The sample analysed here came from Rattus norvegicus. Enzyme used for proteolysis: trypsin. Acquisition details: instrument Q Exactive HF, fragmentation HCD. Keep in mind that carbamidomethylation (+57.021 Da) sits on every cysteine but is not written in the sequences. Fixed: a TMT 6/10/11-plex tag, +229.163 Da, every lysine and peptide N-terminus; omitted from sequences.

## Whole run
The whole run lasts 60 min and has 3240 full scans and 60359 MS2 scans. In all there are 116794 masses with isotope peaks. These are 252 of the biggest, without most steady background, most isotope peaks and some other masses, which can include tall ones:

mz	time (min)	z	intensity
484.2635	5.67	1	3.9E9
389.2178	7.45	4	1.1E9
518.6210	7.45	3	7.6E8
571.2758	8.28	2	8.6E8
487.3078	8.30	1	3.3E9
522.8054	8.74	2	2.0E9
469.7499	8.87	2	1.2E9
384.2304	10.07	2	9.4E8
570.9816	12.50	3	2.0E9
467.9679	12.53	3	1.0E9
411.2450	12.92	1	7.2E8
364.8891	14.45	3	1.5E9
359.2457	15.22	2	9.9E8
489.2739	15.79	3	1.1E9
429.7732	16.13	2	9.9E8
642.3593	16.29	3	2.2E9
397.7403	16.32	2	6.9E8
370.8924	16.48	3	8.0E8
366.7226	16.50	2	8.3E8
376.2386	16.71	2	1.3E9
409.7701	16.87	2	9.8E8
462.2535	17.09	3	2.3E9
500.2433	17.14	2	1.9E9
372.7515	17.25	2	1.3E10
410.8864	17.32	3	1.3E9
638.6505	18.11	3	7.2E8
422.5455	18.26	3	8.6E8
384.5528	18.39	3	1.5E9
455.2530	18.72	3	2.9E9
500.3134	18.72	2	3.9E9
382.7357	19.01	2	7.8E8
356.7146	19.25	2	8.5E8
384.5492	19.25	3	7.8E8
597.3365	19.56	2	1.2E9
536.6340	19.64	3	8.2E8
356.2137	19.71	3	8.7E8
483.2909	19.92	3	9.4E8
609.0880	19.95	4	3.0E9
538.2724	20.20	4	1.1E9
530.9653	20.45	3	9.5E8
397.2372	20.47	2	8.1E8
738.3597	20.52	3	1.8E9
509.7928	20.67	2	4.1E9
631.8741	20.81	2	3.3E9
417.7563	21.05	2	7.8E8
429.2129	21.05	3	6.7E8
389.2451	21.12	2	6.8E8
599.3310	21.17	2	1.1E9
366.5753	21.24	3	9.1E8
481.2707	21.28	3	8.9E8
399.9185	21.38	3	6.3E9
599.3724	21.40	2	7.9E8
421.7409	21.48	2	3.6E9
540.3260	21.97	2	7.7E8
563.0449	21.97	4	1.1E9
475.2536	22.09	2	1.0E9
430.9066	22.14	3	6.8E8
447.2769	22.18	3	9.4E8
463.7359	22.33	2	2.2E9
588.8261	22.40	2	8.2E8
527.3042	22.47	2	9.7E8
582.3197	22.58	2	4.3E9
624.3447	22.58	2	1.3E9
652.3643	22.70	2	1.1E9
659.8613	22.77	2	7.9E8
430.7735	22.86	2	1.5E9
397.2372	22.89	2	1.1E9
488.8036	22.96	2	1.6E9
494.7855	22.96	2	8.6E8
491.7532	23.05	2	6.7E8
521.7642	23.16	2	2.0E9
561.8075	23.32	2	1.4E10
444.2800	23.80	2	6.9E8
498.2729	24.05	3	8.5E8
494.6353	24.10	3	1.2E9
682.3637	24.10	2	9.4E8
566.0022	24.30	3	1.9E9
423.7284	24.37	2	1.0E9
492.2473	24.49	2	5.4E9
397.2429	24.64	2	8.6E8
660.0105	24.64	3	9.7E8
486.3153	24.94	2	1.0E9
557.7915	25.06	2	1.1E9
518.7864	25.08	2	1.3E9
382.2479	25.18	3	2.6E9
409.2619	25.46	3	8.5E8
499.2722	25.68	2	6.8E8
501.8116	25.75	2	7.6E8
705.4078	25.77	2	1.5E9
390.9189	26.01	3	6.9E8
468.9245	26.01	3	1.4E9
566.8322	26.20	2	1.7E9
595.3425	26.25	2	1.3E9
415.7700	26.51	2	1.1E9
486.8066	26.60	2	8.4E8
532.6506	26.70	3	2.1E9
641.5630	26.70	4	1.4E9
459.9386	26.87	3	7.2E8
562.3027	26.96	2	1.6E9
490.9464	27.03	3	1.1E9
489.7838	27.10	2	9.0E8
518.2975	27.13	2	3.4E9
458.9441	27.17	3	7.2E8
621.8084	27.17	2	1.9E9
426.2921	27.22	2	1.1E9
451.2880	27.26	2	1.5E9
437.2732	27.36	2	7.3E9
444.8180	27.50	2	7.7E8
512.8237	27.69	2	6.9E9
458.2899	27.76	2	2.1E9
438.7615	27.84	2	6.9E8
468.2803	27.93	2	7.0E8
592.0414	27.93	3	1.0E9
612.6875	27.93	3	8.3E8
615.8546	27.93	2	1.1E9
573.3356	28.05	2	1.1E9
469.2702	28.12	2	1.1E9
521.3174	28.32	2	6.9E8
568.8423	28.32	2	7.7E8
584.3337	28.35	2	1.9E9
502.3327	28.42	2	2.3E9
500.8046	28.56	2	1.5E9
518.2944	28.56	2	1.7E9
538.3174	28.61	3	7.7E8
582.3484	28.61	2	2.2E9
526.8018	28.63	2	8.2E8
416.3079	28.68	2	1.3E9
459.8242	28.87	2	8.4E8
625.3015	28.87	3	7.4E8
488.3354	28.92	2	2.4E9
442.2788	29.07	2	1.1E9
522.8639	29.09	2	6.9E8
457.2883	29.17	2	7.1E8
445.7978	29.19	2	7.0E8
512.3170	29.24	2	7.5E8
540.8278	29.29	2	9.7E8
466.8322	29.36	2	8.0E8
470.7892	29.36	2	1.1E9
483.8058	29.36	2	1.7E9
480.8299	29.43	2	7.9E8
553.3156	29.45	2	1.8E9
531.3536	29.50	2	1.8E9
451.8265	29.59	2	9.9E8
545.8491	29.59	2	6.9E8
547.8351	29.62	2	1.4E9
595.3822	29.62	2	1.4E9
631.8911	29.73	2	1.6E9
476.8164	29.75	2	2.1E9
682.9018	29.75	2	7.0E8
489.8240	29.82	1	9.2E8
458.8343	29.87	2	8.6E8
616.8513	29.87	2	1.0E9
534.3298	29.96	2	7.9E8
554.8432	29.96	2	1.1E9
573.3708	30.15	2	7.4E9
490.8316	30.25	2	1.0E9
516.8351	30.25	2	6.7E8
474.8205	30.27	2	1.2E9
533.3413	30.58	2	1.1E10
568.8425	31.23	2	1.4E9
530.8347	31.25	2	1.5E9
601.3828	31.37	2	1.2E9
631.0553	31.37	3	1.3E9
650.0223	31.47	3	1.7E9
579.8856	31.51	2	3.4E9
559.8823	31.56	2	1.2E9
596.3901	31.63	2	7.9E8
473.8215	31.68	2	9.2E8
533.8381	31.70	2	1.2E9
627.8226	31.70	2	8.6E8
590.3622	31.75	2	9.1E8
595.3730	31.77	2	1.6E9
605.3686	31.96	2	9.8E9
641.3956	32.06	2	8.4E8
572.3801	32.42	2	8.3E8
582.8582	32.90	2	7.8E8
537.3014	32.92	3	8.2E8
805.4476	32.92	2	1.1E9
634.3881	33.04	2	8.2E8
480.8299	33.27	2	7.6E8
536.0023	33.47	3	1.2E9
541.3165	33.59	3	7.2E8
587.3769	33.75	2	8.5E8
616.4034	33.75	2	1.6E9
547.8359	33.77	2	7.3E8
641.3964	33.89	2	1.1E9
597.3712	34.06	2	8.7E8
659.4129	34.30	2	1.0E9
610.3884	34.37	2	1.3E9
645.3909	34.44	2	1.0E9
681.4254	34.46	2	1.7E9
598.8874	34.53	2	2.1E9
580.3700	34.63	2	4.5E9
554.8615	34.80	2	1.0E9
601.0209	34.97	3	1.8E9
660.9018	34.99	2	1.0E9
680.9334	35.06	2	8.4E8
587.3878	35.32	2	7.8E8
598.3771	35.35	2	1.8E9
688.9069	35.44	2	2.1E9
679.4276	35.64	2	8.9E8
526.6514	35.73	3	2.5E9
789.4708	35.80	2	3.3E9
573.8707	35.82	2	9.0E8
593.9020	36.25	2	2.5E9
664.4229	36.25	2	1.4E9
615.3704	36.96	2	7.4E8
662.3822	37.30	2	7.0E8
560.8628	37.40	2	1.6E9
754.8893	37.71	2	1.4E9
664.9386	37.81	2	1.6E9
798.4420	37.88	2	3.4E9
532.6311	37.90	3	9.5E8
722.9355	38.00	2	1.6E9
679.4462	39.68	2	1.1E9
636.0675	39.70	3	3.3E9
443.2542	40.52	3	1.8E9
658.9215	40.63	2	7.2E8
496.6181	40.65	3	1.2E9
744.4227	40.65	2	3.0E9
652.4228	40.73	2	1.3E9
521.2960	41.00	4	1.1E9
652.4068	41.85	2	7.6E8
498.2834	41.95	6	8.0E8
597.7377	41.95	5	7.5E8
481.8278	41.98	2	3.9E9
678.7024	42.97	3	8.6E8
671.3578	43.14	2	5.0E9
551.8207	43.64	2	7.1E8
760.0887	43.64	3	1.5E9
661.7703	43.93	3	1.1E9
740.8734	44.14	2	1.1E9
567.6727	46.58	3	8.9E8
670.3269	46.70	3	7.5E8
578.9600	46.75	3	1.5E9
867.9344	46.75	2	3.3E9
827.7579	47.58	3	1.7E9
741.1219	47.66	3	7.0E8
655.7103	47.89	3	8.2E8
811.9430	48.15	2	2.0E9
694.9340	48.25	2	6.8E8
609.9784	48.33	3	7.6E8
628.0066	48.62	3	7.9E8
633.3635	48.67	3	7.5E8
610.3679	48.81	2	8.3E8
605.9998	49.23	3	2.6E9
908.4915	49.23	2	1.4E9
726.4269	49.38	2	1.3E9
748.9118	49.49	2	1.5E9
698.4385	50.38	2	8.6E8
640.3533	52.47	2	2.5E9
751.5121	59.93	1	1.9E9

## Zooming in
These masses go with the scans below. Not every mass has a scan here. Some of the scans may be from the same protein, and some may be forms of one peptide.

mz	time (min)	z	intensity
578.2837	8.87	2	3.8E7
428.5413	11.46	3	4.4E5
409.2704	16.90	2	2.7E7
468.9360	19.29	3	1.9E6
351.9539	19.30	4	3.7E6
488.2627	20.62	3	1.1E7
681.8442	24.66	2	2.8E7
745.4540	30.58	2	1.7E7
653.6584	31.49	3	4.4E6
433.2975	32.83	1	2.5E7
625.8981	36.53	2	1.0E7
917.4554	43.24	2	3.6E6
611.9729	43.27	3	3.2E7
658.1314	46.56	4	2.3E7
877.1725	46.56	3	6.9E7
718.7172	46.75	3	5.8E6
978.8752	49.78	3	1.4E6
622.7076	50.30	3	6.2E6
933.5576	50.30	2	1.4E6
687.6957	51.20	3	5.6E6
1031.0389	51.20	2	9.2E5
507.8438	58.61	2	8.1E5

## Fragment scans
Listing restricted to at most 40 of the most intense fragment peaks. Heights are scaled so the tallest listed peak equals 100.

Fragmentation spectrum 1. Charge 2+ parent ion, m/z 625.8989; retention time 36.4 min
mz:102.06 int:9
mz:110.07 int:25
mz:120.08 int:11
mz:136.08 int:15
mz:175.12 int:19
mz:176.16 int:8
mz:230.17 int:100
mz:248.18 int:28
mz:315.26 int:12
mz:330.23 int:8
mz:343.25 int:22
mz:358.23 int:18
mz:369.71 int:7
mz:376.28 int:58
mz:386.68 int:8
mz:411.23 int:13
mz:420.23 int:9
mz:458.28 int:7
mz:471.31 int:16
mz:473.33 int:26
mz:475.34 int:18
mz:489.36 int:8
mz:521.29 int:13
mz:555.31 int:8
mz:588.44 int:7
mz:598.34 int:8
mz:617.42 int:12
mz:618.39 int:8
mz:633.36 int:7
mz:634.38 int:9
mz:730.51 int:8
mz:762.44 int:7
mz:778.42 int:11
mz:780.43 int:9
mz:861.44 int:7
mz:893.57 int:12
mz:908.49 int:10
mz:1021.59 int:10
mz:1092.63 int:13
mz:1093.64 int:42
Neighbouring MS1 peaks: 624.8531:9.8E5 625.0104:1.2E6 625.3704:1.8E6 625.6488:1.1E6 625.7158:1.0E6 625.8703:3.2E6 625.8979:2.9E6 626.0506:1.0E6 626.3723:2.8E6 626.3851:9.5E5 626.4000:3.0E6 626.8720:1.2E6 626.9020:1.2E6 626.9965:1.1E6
Possible peptides:
#1 QYLGALK: 0.99
Protein: Similar to GPI7 (Predicted) (Pigg, A6KPG3)
Peak annotations: intact tag 230.17, y1 376.28, b1 358.23, imm. Y 136.08, b2 521.29, y4 617.42, y6 893.57, b3 634.38, y5 730.51, y2 489.36, a1 330.23, b5 762.44

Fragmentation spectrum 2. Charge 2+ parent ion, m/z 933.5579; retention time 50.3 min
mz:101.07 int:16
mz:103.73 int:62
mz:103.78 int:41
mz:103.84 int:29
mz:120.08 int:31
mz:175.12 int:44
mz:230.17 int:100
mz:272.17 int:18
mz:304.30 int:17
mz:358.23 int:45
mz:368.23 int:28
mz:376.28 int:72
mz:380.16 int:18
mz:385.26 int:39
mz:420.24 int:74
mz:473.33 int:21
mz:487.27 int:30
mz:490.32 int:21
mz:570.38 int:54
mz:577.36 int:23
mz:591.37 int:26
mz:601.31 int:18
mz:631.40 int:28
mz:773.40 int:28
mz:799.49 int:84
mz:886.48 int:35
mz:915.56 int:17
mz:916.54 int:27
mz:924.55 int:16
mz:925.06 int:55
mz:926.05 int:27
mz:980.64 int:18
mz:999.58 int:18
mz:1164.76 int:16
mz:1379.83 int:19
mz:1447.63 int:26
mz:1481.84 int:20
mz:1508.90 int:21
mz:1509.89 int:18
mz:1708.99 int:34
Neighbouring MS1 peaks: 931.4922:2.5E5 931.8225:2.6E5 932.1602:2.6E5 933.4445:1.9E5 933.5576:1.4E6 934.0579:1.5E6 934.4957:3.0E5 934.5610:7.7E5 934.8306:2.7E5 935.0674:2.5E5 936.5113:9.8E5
Possible peptides:
#1 QENTAILQQLLPLR: 0.99
Protein: Neurolysin, mitochondrial (Nln, P42676)
Peak annotations: intact tag 230.17, b1 358.23, y1 175.12, y3 385.26, b6 886.48, b2 487.27, b5 773.40, y3-NH3 368.23, y13 1508.90, b11 1481.84, y12 1379.83, y8 980.64, b7 999.58, b3 601.31, y10 1164.76, imm. Q 101.07, precursor-H2O²⁺ 924.55

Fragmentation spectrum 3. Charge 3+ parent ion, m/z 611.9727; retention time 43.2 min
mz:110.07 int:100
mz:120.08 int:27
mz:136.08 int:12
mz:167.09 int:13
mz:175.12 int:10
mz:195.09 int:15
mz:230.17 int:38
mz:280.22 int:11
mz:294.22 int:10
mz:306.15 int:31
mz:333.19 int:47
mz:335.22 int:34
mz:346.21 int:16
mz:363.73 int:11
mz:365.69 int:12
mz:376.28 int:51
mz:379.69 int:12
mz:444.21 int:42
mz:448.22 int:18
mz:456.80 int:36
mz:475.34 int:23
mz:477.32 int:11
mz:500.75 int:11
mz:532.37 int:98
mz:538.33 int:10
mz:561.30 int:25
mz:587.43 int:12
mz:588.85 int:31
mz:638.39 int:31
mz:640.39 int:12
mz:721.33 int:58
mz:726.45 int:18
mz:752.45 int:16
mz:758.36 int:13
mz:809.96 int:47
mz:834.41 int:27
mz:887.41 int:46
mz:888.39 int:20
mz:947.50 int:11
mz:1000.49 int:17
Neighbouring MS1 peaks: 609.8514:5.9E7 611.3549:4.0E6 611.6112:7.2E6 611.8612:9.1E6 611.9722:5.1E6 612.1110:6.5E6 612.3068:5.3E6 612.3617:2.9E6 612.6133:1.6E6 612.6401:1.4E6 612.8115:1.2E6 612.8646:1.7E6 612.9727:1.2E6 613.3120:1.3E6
Possible peptides:
#1 HEDFELLCLDGTR: 0.99
Protein: Inhibitor of carbonic anhydrase (Inhca, A0ABK0LXQ3)
Peak annotations: imm. H 110.07, y6 721.33, y3 333.19, b5 887.41, b5²⁺ 444.21, intact tag 230.17, b3²⁺ 306.15, imm. F 120.08, y7 834.41, y5 561.30, y4 448.22, b6 1000.49, b4 758.36, b4²⁺ 379.69, b6²⁺ 500.75, y8 947.50, y1 175.12

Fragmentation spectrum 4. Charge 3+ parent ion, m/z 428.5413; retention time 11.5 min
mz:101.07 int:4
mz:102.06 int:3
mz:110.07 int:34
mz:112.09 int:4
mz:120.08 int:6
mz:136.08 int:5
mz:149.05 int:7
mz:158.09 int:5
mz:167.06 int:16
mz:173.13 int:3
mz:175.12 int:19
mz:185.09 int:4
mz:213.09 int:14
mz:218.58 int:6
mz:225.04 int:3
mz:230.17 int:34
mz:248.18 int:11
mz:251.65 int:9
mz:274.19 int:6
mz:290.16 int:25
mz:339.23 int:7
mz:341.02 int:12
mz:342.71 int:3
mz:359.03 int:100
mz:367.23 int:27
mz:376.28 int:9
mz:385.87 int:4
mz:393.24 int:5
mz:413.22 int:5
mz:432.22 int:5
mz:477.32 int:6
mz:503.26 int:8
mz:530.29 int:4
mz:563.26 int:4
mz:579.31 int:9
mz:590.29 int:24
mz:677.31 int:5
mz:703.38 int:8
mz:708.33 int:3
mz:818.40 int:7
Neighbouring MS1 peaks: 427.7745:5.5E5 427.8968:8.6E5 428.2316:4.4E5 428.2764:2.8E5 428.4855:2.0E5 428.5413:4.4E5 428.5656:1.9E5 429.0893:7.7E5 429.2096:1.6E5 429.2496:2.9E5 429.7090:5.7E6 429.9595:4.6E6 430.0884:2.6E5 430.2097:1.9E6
Possible peptides:
#1 M[Oxidation]EM[Oxidation]AFHTR: 0.90
Protein: Neurolysin, mitochondrial (Nln, P42676)
Peak annotations: imm. H 110.07, intact tag 230.17, y1 175.12, imm. F 120.08, y3 413.22, y1-NH3 158.09, imm. R-NH3 112.09, imm. E 102.06
Another precursor seems to contribute: HPDISAQER [z=3] - y3 432.22, y4 503.26, b3 579.31, y5 590.29, y6 703.38, y7 818.40

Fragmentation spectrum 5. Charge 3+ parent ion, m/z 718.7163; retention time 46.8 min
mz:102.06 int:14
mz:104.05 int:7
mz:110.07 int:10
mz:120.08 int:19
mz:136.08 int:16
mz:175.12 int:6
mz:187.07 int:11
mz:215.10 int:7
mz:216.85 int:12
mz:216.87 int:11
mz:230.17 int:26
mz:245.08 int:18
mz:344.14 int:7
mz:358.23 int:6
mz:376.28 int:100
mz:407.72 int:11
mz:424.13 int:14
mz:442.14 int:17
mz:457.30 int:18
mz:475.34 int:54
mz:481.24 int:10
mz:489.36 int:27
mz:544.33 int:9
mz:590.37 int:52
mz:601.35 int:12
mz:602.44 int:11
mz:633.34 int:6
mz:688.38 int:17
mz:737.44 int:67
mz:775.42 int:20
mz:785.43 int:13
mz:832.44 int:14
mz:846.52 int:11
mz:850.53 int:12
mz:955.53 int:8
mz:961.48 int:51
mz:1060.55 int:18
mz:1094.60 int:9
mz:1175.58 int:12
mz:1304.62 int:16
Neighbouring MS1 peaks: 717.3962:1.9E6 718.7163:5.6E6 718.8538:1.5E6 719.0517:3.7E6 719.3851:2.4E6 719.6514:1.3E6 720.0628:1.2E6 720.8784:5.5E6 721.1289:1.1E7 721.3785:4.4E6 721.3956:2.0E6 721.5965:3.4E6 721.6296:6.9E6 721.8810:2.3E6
Possible peptides:
#1 GAVSGSSGEVDELFDVK: 0.99
Protein: Coatomer subunit epsilon (Cope, A6KA59)
Peak annotations: y1 376.28, y4 737.44, y2 475.34, y3 590.37, b9 961.48, intact tag 230.17, b7 775.42, imm. F 120.08, int. DE 245.08, b3 457.30, b10 1060.55, b6 688.38, b12 1304.62, b8 832.44, imm. E 102.06, y5 850.53, b5 601.35, b11 1175.58, int. GE 187.07, y7 1094.60, b4 544.33, int. EVD 344.14, int. VD 215.10, b2 358.23

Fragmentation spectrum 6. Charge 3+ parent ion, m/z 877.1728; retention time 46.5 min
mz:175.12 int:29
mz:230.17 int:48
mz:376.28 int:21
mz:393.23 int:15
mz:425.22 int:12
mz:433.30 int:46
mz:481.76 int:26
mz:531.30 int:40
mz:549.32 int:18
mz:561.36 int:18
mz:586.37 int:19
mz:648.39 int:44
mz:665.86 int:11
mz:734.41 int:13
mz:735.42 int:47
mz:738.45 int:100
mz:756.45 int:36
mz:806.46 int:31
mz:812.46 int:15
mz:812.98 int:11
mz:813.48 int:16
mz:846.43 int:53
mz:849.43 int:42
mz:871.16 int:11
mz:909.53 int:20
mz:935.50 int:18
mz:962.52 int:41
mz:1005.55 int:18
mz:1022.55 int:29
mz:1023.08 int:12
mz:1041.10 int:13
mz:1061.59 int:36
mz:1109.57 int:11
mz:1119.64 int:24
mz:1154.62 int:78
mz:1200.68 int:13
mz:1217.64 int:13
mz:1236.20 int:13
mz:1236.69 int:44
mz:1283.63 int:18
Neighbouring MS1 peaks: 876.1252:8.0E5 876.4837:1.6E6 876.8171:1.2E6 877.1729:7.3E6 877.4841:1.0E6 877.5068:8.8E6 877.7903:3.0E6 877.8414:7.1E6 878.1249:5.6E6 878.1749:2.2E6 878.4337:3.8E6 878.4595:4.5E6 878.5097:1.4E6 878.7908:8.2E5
Possible peptides:
#1 YGVVLDEIKPSSAPELQAVR: 0.90
Protein: Coatomer subunit epsilon (Cope, A6KA59)
Peak annotations: b9²⁺ 738.45, y11 1154.62, intact tag 230.17, b4 648.39, y12²⁺ 756.45, y1 175.12, b13²⁺ 909.53, y5 586.37, b3 549.32, b7 1005.55, y13²⁺ 13C 813.48, y7 812.46, b1 393.23, y17²⁺ 1041.10, y13²⁺ 812.98, precursor-H2O³⁺ 871.16

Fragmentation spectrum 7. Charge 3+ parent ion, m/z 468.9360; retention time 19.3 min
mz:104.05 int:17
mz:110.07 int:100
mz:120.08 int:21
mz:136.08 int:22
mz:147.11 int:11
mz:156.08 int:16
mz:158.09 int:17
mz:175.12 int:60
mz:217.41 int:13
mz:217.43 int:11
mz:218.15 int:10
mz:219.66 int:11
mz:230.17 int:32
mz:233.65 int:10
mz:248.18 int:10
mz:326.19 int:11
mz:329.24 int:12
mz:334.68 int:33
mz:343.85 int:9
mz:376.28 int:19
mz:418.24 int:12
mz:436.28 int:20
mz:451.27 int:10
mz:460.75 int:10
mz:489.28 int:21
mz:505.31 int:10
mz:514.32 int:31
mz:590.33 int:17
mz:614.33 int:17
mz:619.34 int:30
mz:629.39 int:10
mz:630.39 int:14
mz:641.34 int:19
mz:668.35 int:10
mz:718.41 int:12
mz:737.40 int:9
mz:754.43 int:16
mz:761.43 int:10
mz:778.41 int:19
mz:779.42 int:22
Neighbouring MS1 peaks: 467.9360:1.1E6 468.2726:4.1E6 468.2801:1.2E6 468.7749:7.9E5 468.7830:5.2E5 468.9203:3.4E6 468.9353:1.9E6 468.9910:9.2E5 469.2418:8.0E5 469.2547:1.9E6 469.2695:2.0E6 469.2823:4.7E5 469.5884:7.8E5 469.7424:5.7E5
Possible peptides:
#1 NGLHLSEHIR: 0.90
Protein: Neurolysin, mitochondrial (Nln, P42676)
Peak annotations: imm. H 110.07, y1 175.12, intact tag 230.17, b3 514.32, y5 641.34, y1-NH3 158.09, y6 754.43, b4²⁺ 326.19, int. LHLS 451.27, y6-NH3 737.40

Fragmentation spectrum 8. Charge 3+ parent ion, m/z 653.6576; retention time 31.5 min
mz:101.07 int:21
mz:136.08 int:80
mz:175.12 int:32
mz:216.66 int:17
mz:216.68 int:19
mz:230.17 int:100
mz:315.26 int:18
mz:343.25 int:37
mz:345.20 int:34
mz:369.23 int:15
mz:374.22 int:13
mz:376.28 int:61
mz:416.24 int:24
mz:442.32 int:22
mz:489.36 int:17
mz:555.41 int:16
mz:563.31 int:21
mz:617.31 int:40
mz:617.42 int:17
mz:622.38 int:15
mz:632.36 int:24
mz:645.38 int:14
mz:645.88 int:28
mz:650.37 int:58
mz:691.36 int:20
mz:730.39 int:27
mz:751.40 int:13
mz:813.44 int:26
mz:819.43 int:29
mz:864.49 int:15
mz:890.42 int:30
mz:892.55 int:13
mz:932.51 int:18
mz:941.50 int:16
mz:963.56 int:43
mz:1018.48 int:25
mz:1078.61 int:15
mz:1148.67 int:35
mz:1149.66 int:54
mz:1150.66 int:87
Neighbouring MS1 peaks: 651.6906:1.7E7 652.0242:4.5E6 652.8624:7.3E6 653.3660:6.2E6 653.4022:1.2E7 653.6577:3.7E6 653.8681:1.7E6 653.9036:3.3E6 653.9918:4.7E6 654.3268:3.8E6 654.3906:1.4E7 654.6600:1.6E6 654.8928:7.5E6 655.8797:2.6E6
Possible peptides:
#1 YIGSYQQCINEAQR: 0.98
Protein: Coatomer subunit epsilon (Cope, A6KA59)
Peak annotations: intact tag 230.17, imm. Y 136.08, b4 650.37, y5 617.31, y1 175.12, y7 890.42, y6 730.39, b5 813.44, y8 1018.48, b4-H2O 632.36, imm. Q 101.07, b6 941.50, y3 374.22

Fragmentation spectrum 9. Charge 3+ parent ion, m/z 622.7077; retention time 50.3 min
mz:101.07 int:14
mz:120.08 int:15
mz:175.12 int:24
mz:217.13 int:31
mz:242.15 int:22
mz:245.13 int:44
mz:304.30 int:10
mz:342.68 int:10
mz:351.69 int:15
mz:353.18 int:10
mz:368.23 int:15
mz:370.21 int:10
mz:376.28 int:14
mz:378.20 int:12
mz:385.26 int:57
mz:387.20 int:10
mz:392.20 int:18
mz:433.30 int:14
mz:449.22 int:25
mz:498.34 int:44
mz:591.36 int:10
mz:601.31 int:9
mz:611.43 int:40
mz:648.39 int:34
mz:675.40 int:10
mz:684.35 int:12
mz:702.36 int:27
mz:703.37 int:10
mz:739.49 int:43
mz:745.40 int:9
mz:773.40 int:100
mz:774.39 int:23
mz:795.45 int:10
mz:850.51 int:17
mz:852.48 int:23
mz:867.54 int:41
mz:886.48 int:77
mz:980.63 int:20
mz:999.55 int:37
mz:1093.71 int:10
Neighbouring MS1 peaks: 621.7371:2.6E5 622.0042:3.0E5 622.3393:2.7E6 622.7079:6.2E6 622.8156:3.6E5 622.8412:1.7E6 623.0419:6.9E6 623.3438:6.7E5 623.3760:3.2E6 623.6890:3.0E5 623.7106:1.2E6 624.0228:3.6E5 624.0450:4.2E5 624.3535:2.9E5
The same neutral mass as scan 2, at another charge and at about the same time. The peaks in common include scan 2's b3, b5, b6, y1, y3 and y8.
Possible peptides:
#1 QENTAILQQLLPLR: 0.99
Protein: Neurolysin, mitochondrial (Nln, P42676)
Peak annotations: b5 773.40, b6 886.48, y3 385.26, y4 498.34, y6 739.49, y7 867.54, y5 611.43, b4 702.36, y1 175.12, int. LQ 242.15, y8 980.63, y7-NH3 850.51, y3-NH3 368.23, imm. Q 101.07, b4-H2O 684.35, int. LQQ 370.21, y9 1093.71, a5 745.40, b3 601.31

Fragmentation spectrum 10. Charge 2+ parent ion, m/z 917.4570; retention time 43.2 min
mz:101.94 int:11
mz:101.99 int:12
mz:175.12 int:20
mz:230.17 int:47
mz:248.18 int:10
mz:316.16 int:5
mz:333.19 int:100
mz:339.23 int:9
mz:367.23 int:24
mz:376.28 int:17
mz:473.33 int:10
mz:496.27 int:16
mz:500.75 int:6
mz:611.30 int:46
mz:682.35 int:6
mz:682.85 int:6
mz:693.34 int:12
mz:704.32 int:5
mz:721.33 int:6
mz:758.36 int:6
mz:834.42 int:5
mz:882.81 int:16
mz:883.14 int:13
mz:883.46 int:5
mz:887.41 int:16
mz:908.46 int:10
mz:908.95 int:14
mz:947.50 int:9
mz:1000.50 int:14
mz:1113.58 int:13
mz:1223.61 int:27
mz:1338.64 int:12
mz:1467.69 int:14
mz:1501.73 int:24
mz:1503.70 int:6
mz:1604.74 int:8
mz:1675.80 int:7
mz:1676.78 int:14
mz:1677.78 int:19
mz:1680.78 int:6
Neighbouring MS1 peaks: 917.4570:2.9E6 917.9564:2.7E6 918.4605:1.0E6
Same neutral mass as scan 3, at another charge and at about the same time. Recurring here: that scan's b5, b6, b6²⁺, y1, y3, y6, y7 and y8.
Possible peptides:
#1 HEDFELLCLDGTR: 0.99
Protein: Inhibitor of carbonic anhydrase (Inhca, A0ABK0LXQ3)
Peak annotations: y3 333.19, intact tag 230.17, b3 611.30, y10 1223.61, b10 1501.73, b1 367.23, y1 175.12, b5 887.41, b2 496.27, y12 1467.69, b6 1000.50, precursor-NH3²⁺ 908.95, b7 1113.58, y11 1338.64, precursor-H2O²⁺ 908.46, y8 947.50, a1 339.23, b4 758.36, y6 721.33, b6²⁺ 500.75, y7 834.42, y3-NH3 316.16

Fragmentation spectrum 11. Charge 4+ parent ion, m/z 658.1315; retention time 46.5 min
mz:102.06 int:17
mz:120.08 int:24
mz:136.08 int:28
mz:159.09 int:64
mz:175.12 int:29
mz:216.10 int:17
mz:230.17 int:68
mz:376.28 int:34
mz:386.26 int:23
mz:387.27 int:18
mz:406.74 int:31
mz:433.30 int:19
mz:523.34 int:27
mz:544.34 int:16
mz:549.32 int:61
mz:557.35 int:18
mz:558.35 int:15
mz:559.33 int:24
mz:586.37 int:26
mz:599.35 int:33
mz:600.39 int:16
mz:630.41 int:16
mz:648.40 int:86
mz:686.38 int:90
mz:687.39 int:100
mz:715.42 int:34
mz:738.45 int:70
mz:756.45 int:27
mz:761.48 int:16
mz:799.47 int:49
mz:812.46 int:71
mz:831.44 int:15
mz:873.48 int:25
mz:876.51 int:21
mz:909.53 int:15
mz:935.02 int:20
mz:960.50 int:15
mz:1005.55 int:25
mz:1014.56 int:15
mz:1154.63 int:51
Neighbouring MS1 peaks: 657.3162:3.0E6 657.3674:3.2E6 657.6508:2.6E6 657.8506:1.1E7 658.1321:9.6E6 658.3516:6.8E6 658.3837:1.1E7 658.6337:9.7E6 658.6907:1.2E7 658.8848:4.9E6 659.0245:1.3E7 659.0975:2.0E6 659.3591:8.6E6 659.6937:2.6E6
The same neutral mass as scan 6, at another charge and at about the same time. Recurring here: scan 6's b7, b9²⁺, b13²⁺, y1, y5, y7, y11 and y12²⁺.
Possible peptides:
#1 YGVVLDEIKPSSAPELQAVR: 0.99
Protein: Coatomer subunit epsilon (Cope, A6KA59)
Peak annotations: b4 648.40, y7 812.46, b9²⁺ 738.45, intact tag 230.17, b3 549.32, y11 1154.63, y6 715.42, y7²⁺ 406.74, y1 175.12, imm. Y 136.08, y12²⁺ 756.45, y5 586.37, b7 1005.55, b6 876.51, y15²⁺ 935.02, imm. E 102.06, b5 761.48, b13²⁺ 909.53

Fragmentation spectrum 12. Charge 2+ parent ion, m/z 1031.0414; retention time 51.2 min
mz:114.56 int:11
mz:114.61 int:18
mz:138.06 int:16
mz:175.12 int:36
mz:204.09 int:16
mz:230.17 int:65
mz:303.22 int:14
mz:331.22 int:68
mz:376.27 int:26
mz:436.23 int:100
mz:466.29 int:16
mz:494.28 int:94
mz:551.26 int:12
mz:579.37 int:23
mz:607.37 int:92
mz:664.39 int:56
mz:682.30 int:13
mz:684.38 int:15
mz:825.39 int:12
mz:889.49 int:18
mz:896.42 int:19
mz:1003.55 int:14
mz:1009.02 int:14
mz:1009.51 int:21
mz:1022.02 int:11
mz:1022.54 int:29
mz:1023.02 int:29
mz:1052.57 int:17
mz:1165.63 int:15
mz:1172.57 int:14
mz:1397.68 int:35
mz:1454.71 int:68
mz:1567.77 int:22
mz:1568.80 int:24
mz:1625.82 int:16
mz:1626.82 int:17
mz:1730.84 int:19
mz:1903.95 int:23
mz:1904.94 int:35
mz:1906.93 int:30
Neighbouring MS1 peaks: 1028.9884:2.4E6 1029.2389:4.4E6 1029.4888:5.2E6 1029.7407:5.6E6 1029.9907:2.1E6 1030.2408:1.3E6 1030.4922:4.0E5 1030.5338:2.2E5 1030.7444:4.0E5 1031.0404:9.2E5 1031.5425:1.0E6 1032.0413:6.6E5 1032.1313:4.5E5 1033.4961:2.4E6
Possible peptides:
#1 TYLGPQYLTLMDNFR: 0.99
Protein: Inhibitor of carbonic anhydrase (Inhca, A0ABK0LXQ3)
Peak annotations: y3 436.23, b2 494.28, b3 607.37, b1 331.22, y12 1454.71, intact tag 230.17, b4 664.39, y1 175.12, y11 1397.68, precursor-NH3²⁺ 1022.54, a3 579.37, y13 1567.77, y8 1009.51, y7 896.42, y14 1730.84, b6 889.49, b12 13C 1626.82, b7 1052.57, a2 466.29, b12 1625.82, b8 1165.63, y9 1172.57, a1 303.22, y5 682.30, y4 551.26, precursor-H2O²⁺ 1022.02

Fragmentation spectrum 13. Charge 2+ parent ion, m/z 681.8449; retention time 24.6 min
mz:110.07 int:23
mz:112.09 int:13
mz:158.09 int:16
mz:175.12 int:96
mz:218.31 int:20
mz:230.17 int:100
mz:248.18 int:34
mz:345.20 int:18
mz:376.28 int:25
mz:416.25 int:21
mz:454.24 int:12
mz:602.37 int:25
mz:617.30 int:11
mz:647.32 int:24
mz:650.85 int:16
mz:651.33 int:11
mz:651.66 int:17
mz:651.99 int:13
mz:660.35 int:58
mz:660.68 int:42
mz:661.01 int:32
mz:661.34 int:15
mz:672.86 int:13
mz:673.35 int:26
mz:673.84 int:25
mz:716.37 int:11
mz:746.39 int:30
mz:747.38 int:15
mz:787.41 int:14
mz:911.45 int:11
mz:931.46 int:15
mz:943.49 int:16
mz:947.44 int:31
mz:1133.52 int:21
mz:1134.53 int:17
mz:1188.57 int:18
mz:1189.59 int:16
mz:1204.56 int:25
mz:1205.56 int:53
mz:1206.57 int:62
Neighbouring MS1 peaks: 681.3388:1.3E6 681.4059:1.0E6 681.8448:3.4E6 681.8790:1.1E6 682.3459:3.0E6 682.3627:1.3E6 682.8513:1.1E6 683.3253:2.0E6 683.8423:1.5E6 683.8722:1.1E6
Possible peptides:
#1 WCAVGQQER: 0.99
Protein: Inhibitor of carbonic anhydrase (Inhca, A0ABK0LXQ3)
Peak annotations: intact tag 230.17, y1 175.12, y8 947.44, b4 746.39, b3 647.32, b1 416.25, b8 1188.57, y1-NH3 158.09, b6 931.46, y7 787.41, imm. R-NH3 112.09, y5 617.30, y6 716.37

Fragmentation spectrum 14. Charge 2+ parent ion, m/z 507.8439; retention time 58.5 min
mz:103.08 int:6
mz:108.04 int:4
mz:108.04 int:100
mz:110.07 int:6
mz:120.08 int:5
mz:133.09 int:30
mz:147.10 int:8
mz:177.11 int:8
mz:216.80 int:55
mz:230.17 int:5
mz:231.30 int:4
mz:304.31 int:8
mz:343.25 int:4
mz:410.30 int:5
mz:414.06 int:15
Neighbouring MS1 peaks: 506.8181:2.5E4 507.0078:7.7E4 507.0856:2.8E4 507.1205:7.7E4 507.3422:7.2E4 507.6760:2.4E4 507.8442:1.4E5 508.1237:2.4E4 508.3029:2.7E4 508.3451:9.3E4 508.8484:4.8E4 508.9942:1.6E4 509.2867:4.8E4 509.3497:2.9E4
Possible peptides: no peptide assigned

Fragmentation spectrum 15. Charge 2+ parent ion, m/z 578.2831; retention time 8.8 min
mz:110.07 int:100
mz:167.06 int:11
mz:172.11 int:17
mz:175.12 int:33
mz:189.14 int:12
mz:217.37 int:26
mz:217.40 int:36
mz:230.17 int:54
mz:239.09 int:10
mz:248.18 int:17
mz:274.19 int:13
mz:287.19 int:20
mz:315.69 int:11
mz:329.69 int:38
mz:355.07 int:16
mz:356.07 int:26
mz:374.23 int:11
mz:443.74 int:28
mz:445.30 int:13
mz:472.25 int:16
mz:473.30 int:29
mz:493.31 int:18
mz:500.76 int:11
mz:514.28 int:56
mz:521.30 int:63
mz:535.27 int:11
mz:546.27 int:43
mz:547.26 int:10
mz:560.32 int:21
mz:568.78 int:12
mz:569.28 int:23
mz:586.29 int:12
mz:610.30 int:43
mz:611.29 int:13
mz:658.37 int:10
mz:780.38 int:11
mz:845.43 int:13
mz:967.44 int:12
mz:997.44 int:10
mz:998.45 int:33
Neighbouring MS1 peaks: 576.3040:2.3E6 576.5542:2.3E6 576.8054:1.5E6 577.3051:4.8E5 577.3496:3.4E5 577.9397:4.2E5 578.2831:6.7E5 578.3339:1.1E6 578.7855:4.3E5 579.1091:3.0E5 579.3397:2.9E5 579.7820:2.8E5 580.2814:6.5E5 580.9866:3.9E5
Possible peptides: unidentified

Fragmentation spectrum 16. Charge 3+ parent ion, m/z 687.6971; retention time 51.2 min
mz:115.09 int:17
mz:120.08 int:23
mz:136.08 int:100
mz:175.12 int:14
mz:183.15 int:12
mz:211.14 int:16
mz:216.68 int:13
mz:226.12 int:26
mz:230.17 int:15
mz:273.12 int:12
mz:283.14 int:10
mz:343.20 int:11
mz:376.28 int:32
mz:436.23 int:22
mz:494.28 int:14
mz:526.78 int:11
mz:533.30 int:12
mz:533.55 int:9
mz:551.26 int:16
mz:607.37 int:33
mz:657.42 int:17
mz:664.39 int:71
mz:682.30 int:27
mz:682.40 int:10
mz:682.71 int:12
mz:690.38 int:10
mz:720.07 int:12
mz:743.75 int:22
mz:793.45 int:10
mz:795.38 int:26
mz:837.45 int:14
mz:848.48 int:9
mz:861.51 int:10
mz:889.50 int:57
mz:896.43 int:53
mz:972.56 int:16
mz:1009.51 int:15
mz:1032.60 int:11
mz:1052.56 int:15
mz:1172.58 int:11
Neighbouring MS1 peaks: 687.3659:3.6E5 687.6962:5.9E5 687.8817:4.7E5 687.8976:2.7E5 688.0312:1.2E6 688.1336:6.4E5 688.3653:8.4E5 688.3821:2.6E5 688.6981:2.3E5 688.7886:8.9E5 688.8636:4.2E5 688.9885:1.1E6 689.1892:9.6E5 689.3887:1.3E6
The same neutral mass as scan 12, in a different charge state and at about the same time. Shared peaks include that scan's b7, y1, y3, y4, y5, y7, y8 and y9.
Possible peptides:
#1 TYLGPQYLTLMDNFR: 0.99
Protein: Inhibitor of carbonic anhydrase (Inhca, A0ABK0LXQ3)
Peak annotations: imm. Y 136.08, b4 664.39, b6 889.50, y7 896.43, b3 607.37, y5 682.30, int. PQ 226.12, y6 795.38, imm. F 120.08, y3 436.23, y4 551.26, y8 1009.51, intact tag 230.17, b7 1052.56, y1 175.12, b2 494.28, y9 1172.58, a6 861.51, int. GPQ 283.14

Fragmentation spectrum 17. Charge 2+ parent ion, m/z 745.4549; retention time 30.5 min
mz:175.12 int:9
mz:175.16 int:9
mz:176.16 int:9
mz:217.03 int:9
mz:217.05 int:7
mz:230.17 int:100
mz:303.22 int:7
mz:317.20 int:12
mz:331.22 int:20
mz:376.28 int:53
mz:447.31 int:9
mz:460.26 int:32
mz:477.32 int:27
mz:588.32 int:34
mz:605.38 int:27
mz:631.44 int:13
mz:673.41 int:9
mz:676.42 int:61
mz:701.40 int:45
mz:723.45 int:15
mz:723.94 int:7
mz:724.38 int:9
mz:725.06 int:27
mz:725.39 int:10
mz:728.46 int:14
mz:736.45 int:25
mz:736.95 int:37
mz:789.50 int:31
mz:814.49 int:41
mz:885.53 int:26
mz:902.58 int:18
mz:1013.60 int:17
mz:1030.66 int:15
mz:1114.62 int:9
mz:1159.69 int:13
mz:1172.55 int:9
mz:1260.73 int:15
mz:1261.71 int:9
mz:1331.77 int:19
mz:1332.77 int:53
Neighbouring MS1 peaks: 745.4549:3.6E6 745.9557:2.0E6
Possible peptides:
#1 TEQLIAQTK: 0.99
Protein: Neurolysin, mitochondrial (Nln, P42676)
Peak annotations: intact tag 230.17, y4 676.42, y1 376.28, b4 701.40, b5 814.49, precursor-NH3²⁺ 736.95, b3 588.32, b2 460.26, y5 789.50, y3 605.38, y2 477.32, b6 885.53, precursor-H2O²⁺ 736.45, b1 331.22, y6 902.58, b7 1013.60, y7 1030.66, y8 1159.69, b8 1114.62, a4 673.41, a1 303.22

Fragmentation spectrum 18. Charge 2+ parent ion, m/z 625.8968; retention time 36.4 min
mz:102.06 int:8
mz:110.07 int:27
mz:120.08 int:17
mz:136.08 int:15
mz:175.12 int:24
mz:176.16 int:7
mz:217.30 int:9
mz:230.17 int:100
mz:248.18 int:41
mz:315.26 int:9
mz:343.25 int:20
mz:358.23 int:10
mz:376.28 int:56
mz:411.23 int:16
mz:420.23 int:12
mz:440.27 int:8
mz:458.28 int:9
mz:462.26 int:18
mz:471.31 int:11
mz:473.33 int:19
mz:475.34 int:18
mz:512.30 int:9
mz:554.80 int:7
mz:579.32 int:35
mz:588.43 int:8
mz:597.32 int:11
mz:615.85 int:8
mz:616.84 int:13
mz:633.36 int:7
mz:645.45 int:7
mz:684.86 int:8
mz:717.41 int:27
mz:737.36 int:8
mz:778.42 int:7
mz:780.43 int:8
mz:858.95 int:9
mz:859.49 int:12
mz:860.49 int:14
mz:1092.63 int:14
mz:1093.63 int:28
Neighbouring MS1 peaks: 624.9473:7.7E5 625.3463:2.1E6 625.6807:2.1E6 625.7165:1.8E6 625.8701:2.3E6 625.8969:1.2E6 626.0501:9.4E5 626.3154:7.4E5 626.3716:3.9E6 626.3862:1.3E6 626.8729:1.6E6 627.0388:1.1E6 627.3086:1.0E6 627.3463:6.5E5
Possible peptides:
#1 QYLGALK: 0.55
Protein: Similar to GPI7 (Predicted) (Pigg, A6KPG3), if the peptide is right
Peak annotations: intact tag 230.17, y1 376.28, imm. Y 136.08, b1 358.23

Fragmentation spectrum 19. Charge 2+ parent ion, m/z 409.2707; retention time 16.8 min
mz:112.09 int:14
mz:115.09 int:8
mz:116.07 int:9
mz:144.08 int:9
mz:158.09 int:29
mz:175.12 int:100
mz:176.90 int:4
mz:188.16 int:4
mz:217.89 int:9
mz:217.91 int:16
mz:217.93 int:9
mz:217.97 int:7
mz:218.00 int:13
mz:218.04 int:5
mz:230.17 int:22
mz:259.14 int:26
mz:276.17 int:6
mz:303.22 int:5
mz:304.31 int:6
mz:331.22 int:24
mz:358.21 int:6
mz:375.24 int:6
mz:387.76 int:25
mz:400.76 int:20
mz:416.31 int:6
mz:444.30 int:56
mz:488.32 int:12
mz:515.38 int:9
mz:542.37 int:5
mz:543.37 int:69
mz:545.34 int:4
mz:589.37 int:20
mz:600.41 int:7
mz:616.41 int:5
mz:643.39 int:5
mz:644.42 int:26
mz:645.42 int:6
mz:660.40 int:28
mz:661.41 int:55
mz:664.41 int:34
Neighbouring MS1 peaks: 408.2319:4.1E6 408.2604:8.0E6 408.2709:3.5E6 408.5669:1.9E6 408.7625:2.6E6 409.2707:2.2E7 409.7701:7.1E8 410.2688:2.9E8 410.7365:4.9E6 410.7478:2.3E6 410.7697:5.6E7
Possible peptides: unassigned

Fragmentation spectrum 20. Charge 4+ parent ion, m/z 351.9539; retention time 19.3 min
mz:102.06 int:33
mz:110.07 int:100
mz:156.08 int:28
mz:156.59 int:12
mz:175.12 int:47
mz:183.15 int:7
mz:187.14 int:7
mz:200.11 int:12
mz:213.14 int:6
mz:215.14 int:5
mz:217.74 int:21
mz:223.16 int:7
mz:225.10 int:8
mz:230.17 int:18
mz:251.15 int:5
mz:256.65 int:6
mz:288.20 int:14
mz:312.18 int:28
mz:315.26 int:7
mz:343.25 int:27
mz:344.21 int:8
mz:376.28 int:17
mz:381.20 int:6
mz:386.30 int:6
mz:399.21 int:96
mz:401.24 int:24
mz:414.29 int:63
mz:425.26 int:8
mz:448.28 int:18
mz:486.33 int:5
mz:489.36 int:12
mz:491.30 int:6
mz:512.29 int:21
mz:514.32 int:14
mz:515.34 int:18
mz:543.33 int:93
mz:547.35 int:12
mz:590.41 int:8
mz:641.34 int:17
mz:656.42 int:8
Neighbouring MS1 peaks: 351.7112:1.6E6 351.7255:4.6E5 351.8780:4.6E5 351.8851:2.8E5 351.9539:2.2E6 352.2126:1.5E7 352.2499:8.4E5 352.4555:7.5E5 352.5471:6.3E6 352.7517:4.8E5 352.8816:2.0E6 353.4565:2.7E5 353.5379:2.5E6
Same neutral mass as scan 7, at another charge and at about the same time. Shared peaks include scan 7's b3, y1 and y5.
Possible peptides:
#1 NGLHLSEHIR: 0.95
#2 NGLHLESHIR: 0.05
The peaks leave doubt about the order of one residue pair.
Protein: Neurolysin, mitochondrial (Nln, P42676)
Peak annotations (top candidate): imm. H 110.07, y1 175.12, imm. E 102.06, b2 401.24, intact tag 230.17, y5 641.34, b3 514.32, y2 288.20, y3 425.26, b1 344.21, y3²⁺ 213.14, a3 486.33

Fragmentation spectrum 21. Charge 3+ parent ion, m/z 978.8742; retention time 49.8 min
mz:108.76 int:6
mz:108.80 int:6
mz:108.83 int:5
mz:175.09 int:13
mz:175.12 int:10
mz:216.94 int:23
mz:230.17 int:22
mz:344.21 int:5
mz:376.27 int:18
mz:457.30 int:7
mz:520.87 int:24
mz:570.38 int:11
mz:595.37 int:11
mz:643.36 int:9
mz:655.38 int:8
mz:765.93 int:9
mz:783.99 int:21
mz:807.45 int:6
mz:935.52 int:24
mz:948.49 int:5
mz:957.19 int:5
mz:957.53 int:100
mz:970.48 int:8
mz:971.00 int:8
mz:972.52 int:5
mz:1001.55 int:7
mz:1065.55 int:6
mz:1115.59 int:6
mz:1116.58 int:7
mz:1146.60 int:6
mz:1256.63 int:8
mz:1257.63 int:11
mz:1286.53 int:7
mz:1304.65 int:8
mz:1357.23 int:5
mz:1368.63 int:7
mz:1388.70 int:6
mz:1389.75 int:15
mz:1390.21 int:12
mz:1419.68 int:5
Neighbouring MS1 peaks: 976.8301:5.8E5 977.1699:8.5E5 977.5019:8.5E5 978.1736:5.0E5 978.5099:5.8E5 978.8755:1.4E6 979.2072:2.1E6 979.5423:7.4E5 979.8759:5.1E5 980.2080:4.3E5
Possible peptides:
#1 NLILKPGGSLDGMDM[Oxidation]LQNFLQR: 0.90
Protein: Neurolysin, mitochondrial (Nln, P42676)
Peak annotations: precursor-CH4SO³⁺ 957.53, b5²⁺ 520.87, intact tag 230.17, b11²⁺ 783.99, b3 570.38, y1 175.12, y11-CH4SO 1304.65, b2 457.30, y9-CH4SO 1116.58, y11 1368.63, y8 1065.55, b1 344.21, y12-CH4SO 1419.68

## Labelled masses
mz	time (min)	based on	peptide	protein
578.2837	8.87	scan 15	unknown	-
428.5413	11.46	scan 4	M[Oxidation]EM[Oxidation]AFHTR	Nln
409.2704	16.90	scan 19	unknown	-
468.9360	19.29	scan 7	NGLHLSEHIR	Nln
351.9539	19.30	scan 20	NGLHLSEHIR	Nln
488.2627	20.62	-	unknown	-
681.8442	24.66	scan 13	WCAVGQQER	Inhca
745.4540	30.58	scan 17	TEQLIAQTK	Nln
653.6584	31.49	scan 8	YIGSYQQCINEAQR	Cope
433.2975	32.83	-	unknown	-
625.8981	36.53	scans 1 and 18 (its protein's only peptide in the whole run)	QYLGALK	Pigg (rests on one peptide)
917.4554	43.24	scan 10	HEDFELLCLDGTR	Inhca
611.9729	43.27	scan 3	HEDFELLCLDGTR	Inhca
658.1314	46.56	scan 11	YGVVLDEIKPSSAPELQAVR	Cope
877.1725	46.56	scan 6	YGVVLDEIKPSSAPELQAVR	Cope
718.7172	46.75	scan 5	GAVSGSSGEVDELFDVK	Cope
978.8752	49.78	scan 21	NLILKPGGSLDGMDM[Oxidation]LQNFLQR	Nln
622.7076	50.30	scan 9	QENTAILQQLLPLR	Nln
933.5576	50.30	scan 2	QENTAILQQLLPLR	Nln
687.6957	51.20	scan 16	TYLGPQYLTLMDNFR	Inhca
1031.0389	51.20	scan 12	TYLGPQYLTLMDNFR	Inhca
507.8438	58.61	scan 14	unknown	-

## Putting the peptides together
- Scans 2, 4, 7, 9, 17, 20 and 21: 5 peptides of Neurolysin, mitochondrial (Nln, P42676). These scans cover residues 61-69, 176-185, 264-271, 274-287 and 667-688 of its 704 residues.
- Scans 3, 10, 12, 13 and 16: 3 peptides of Inhibitor of carbonic anhydrase (Inhca, A0ABK0LXQ3). These scans cover residues 465-473, 686-698 and 778-792 of its 808 residues.
- Scans 5, 6, 8 and 11: 3 peptides of Coatomer subunit epsilon (Cope, A6KA59). These scans cover residues 7-23, 27-40 and 66-85 of its 340 residues.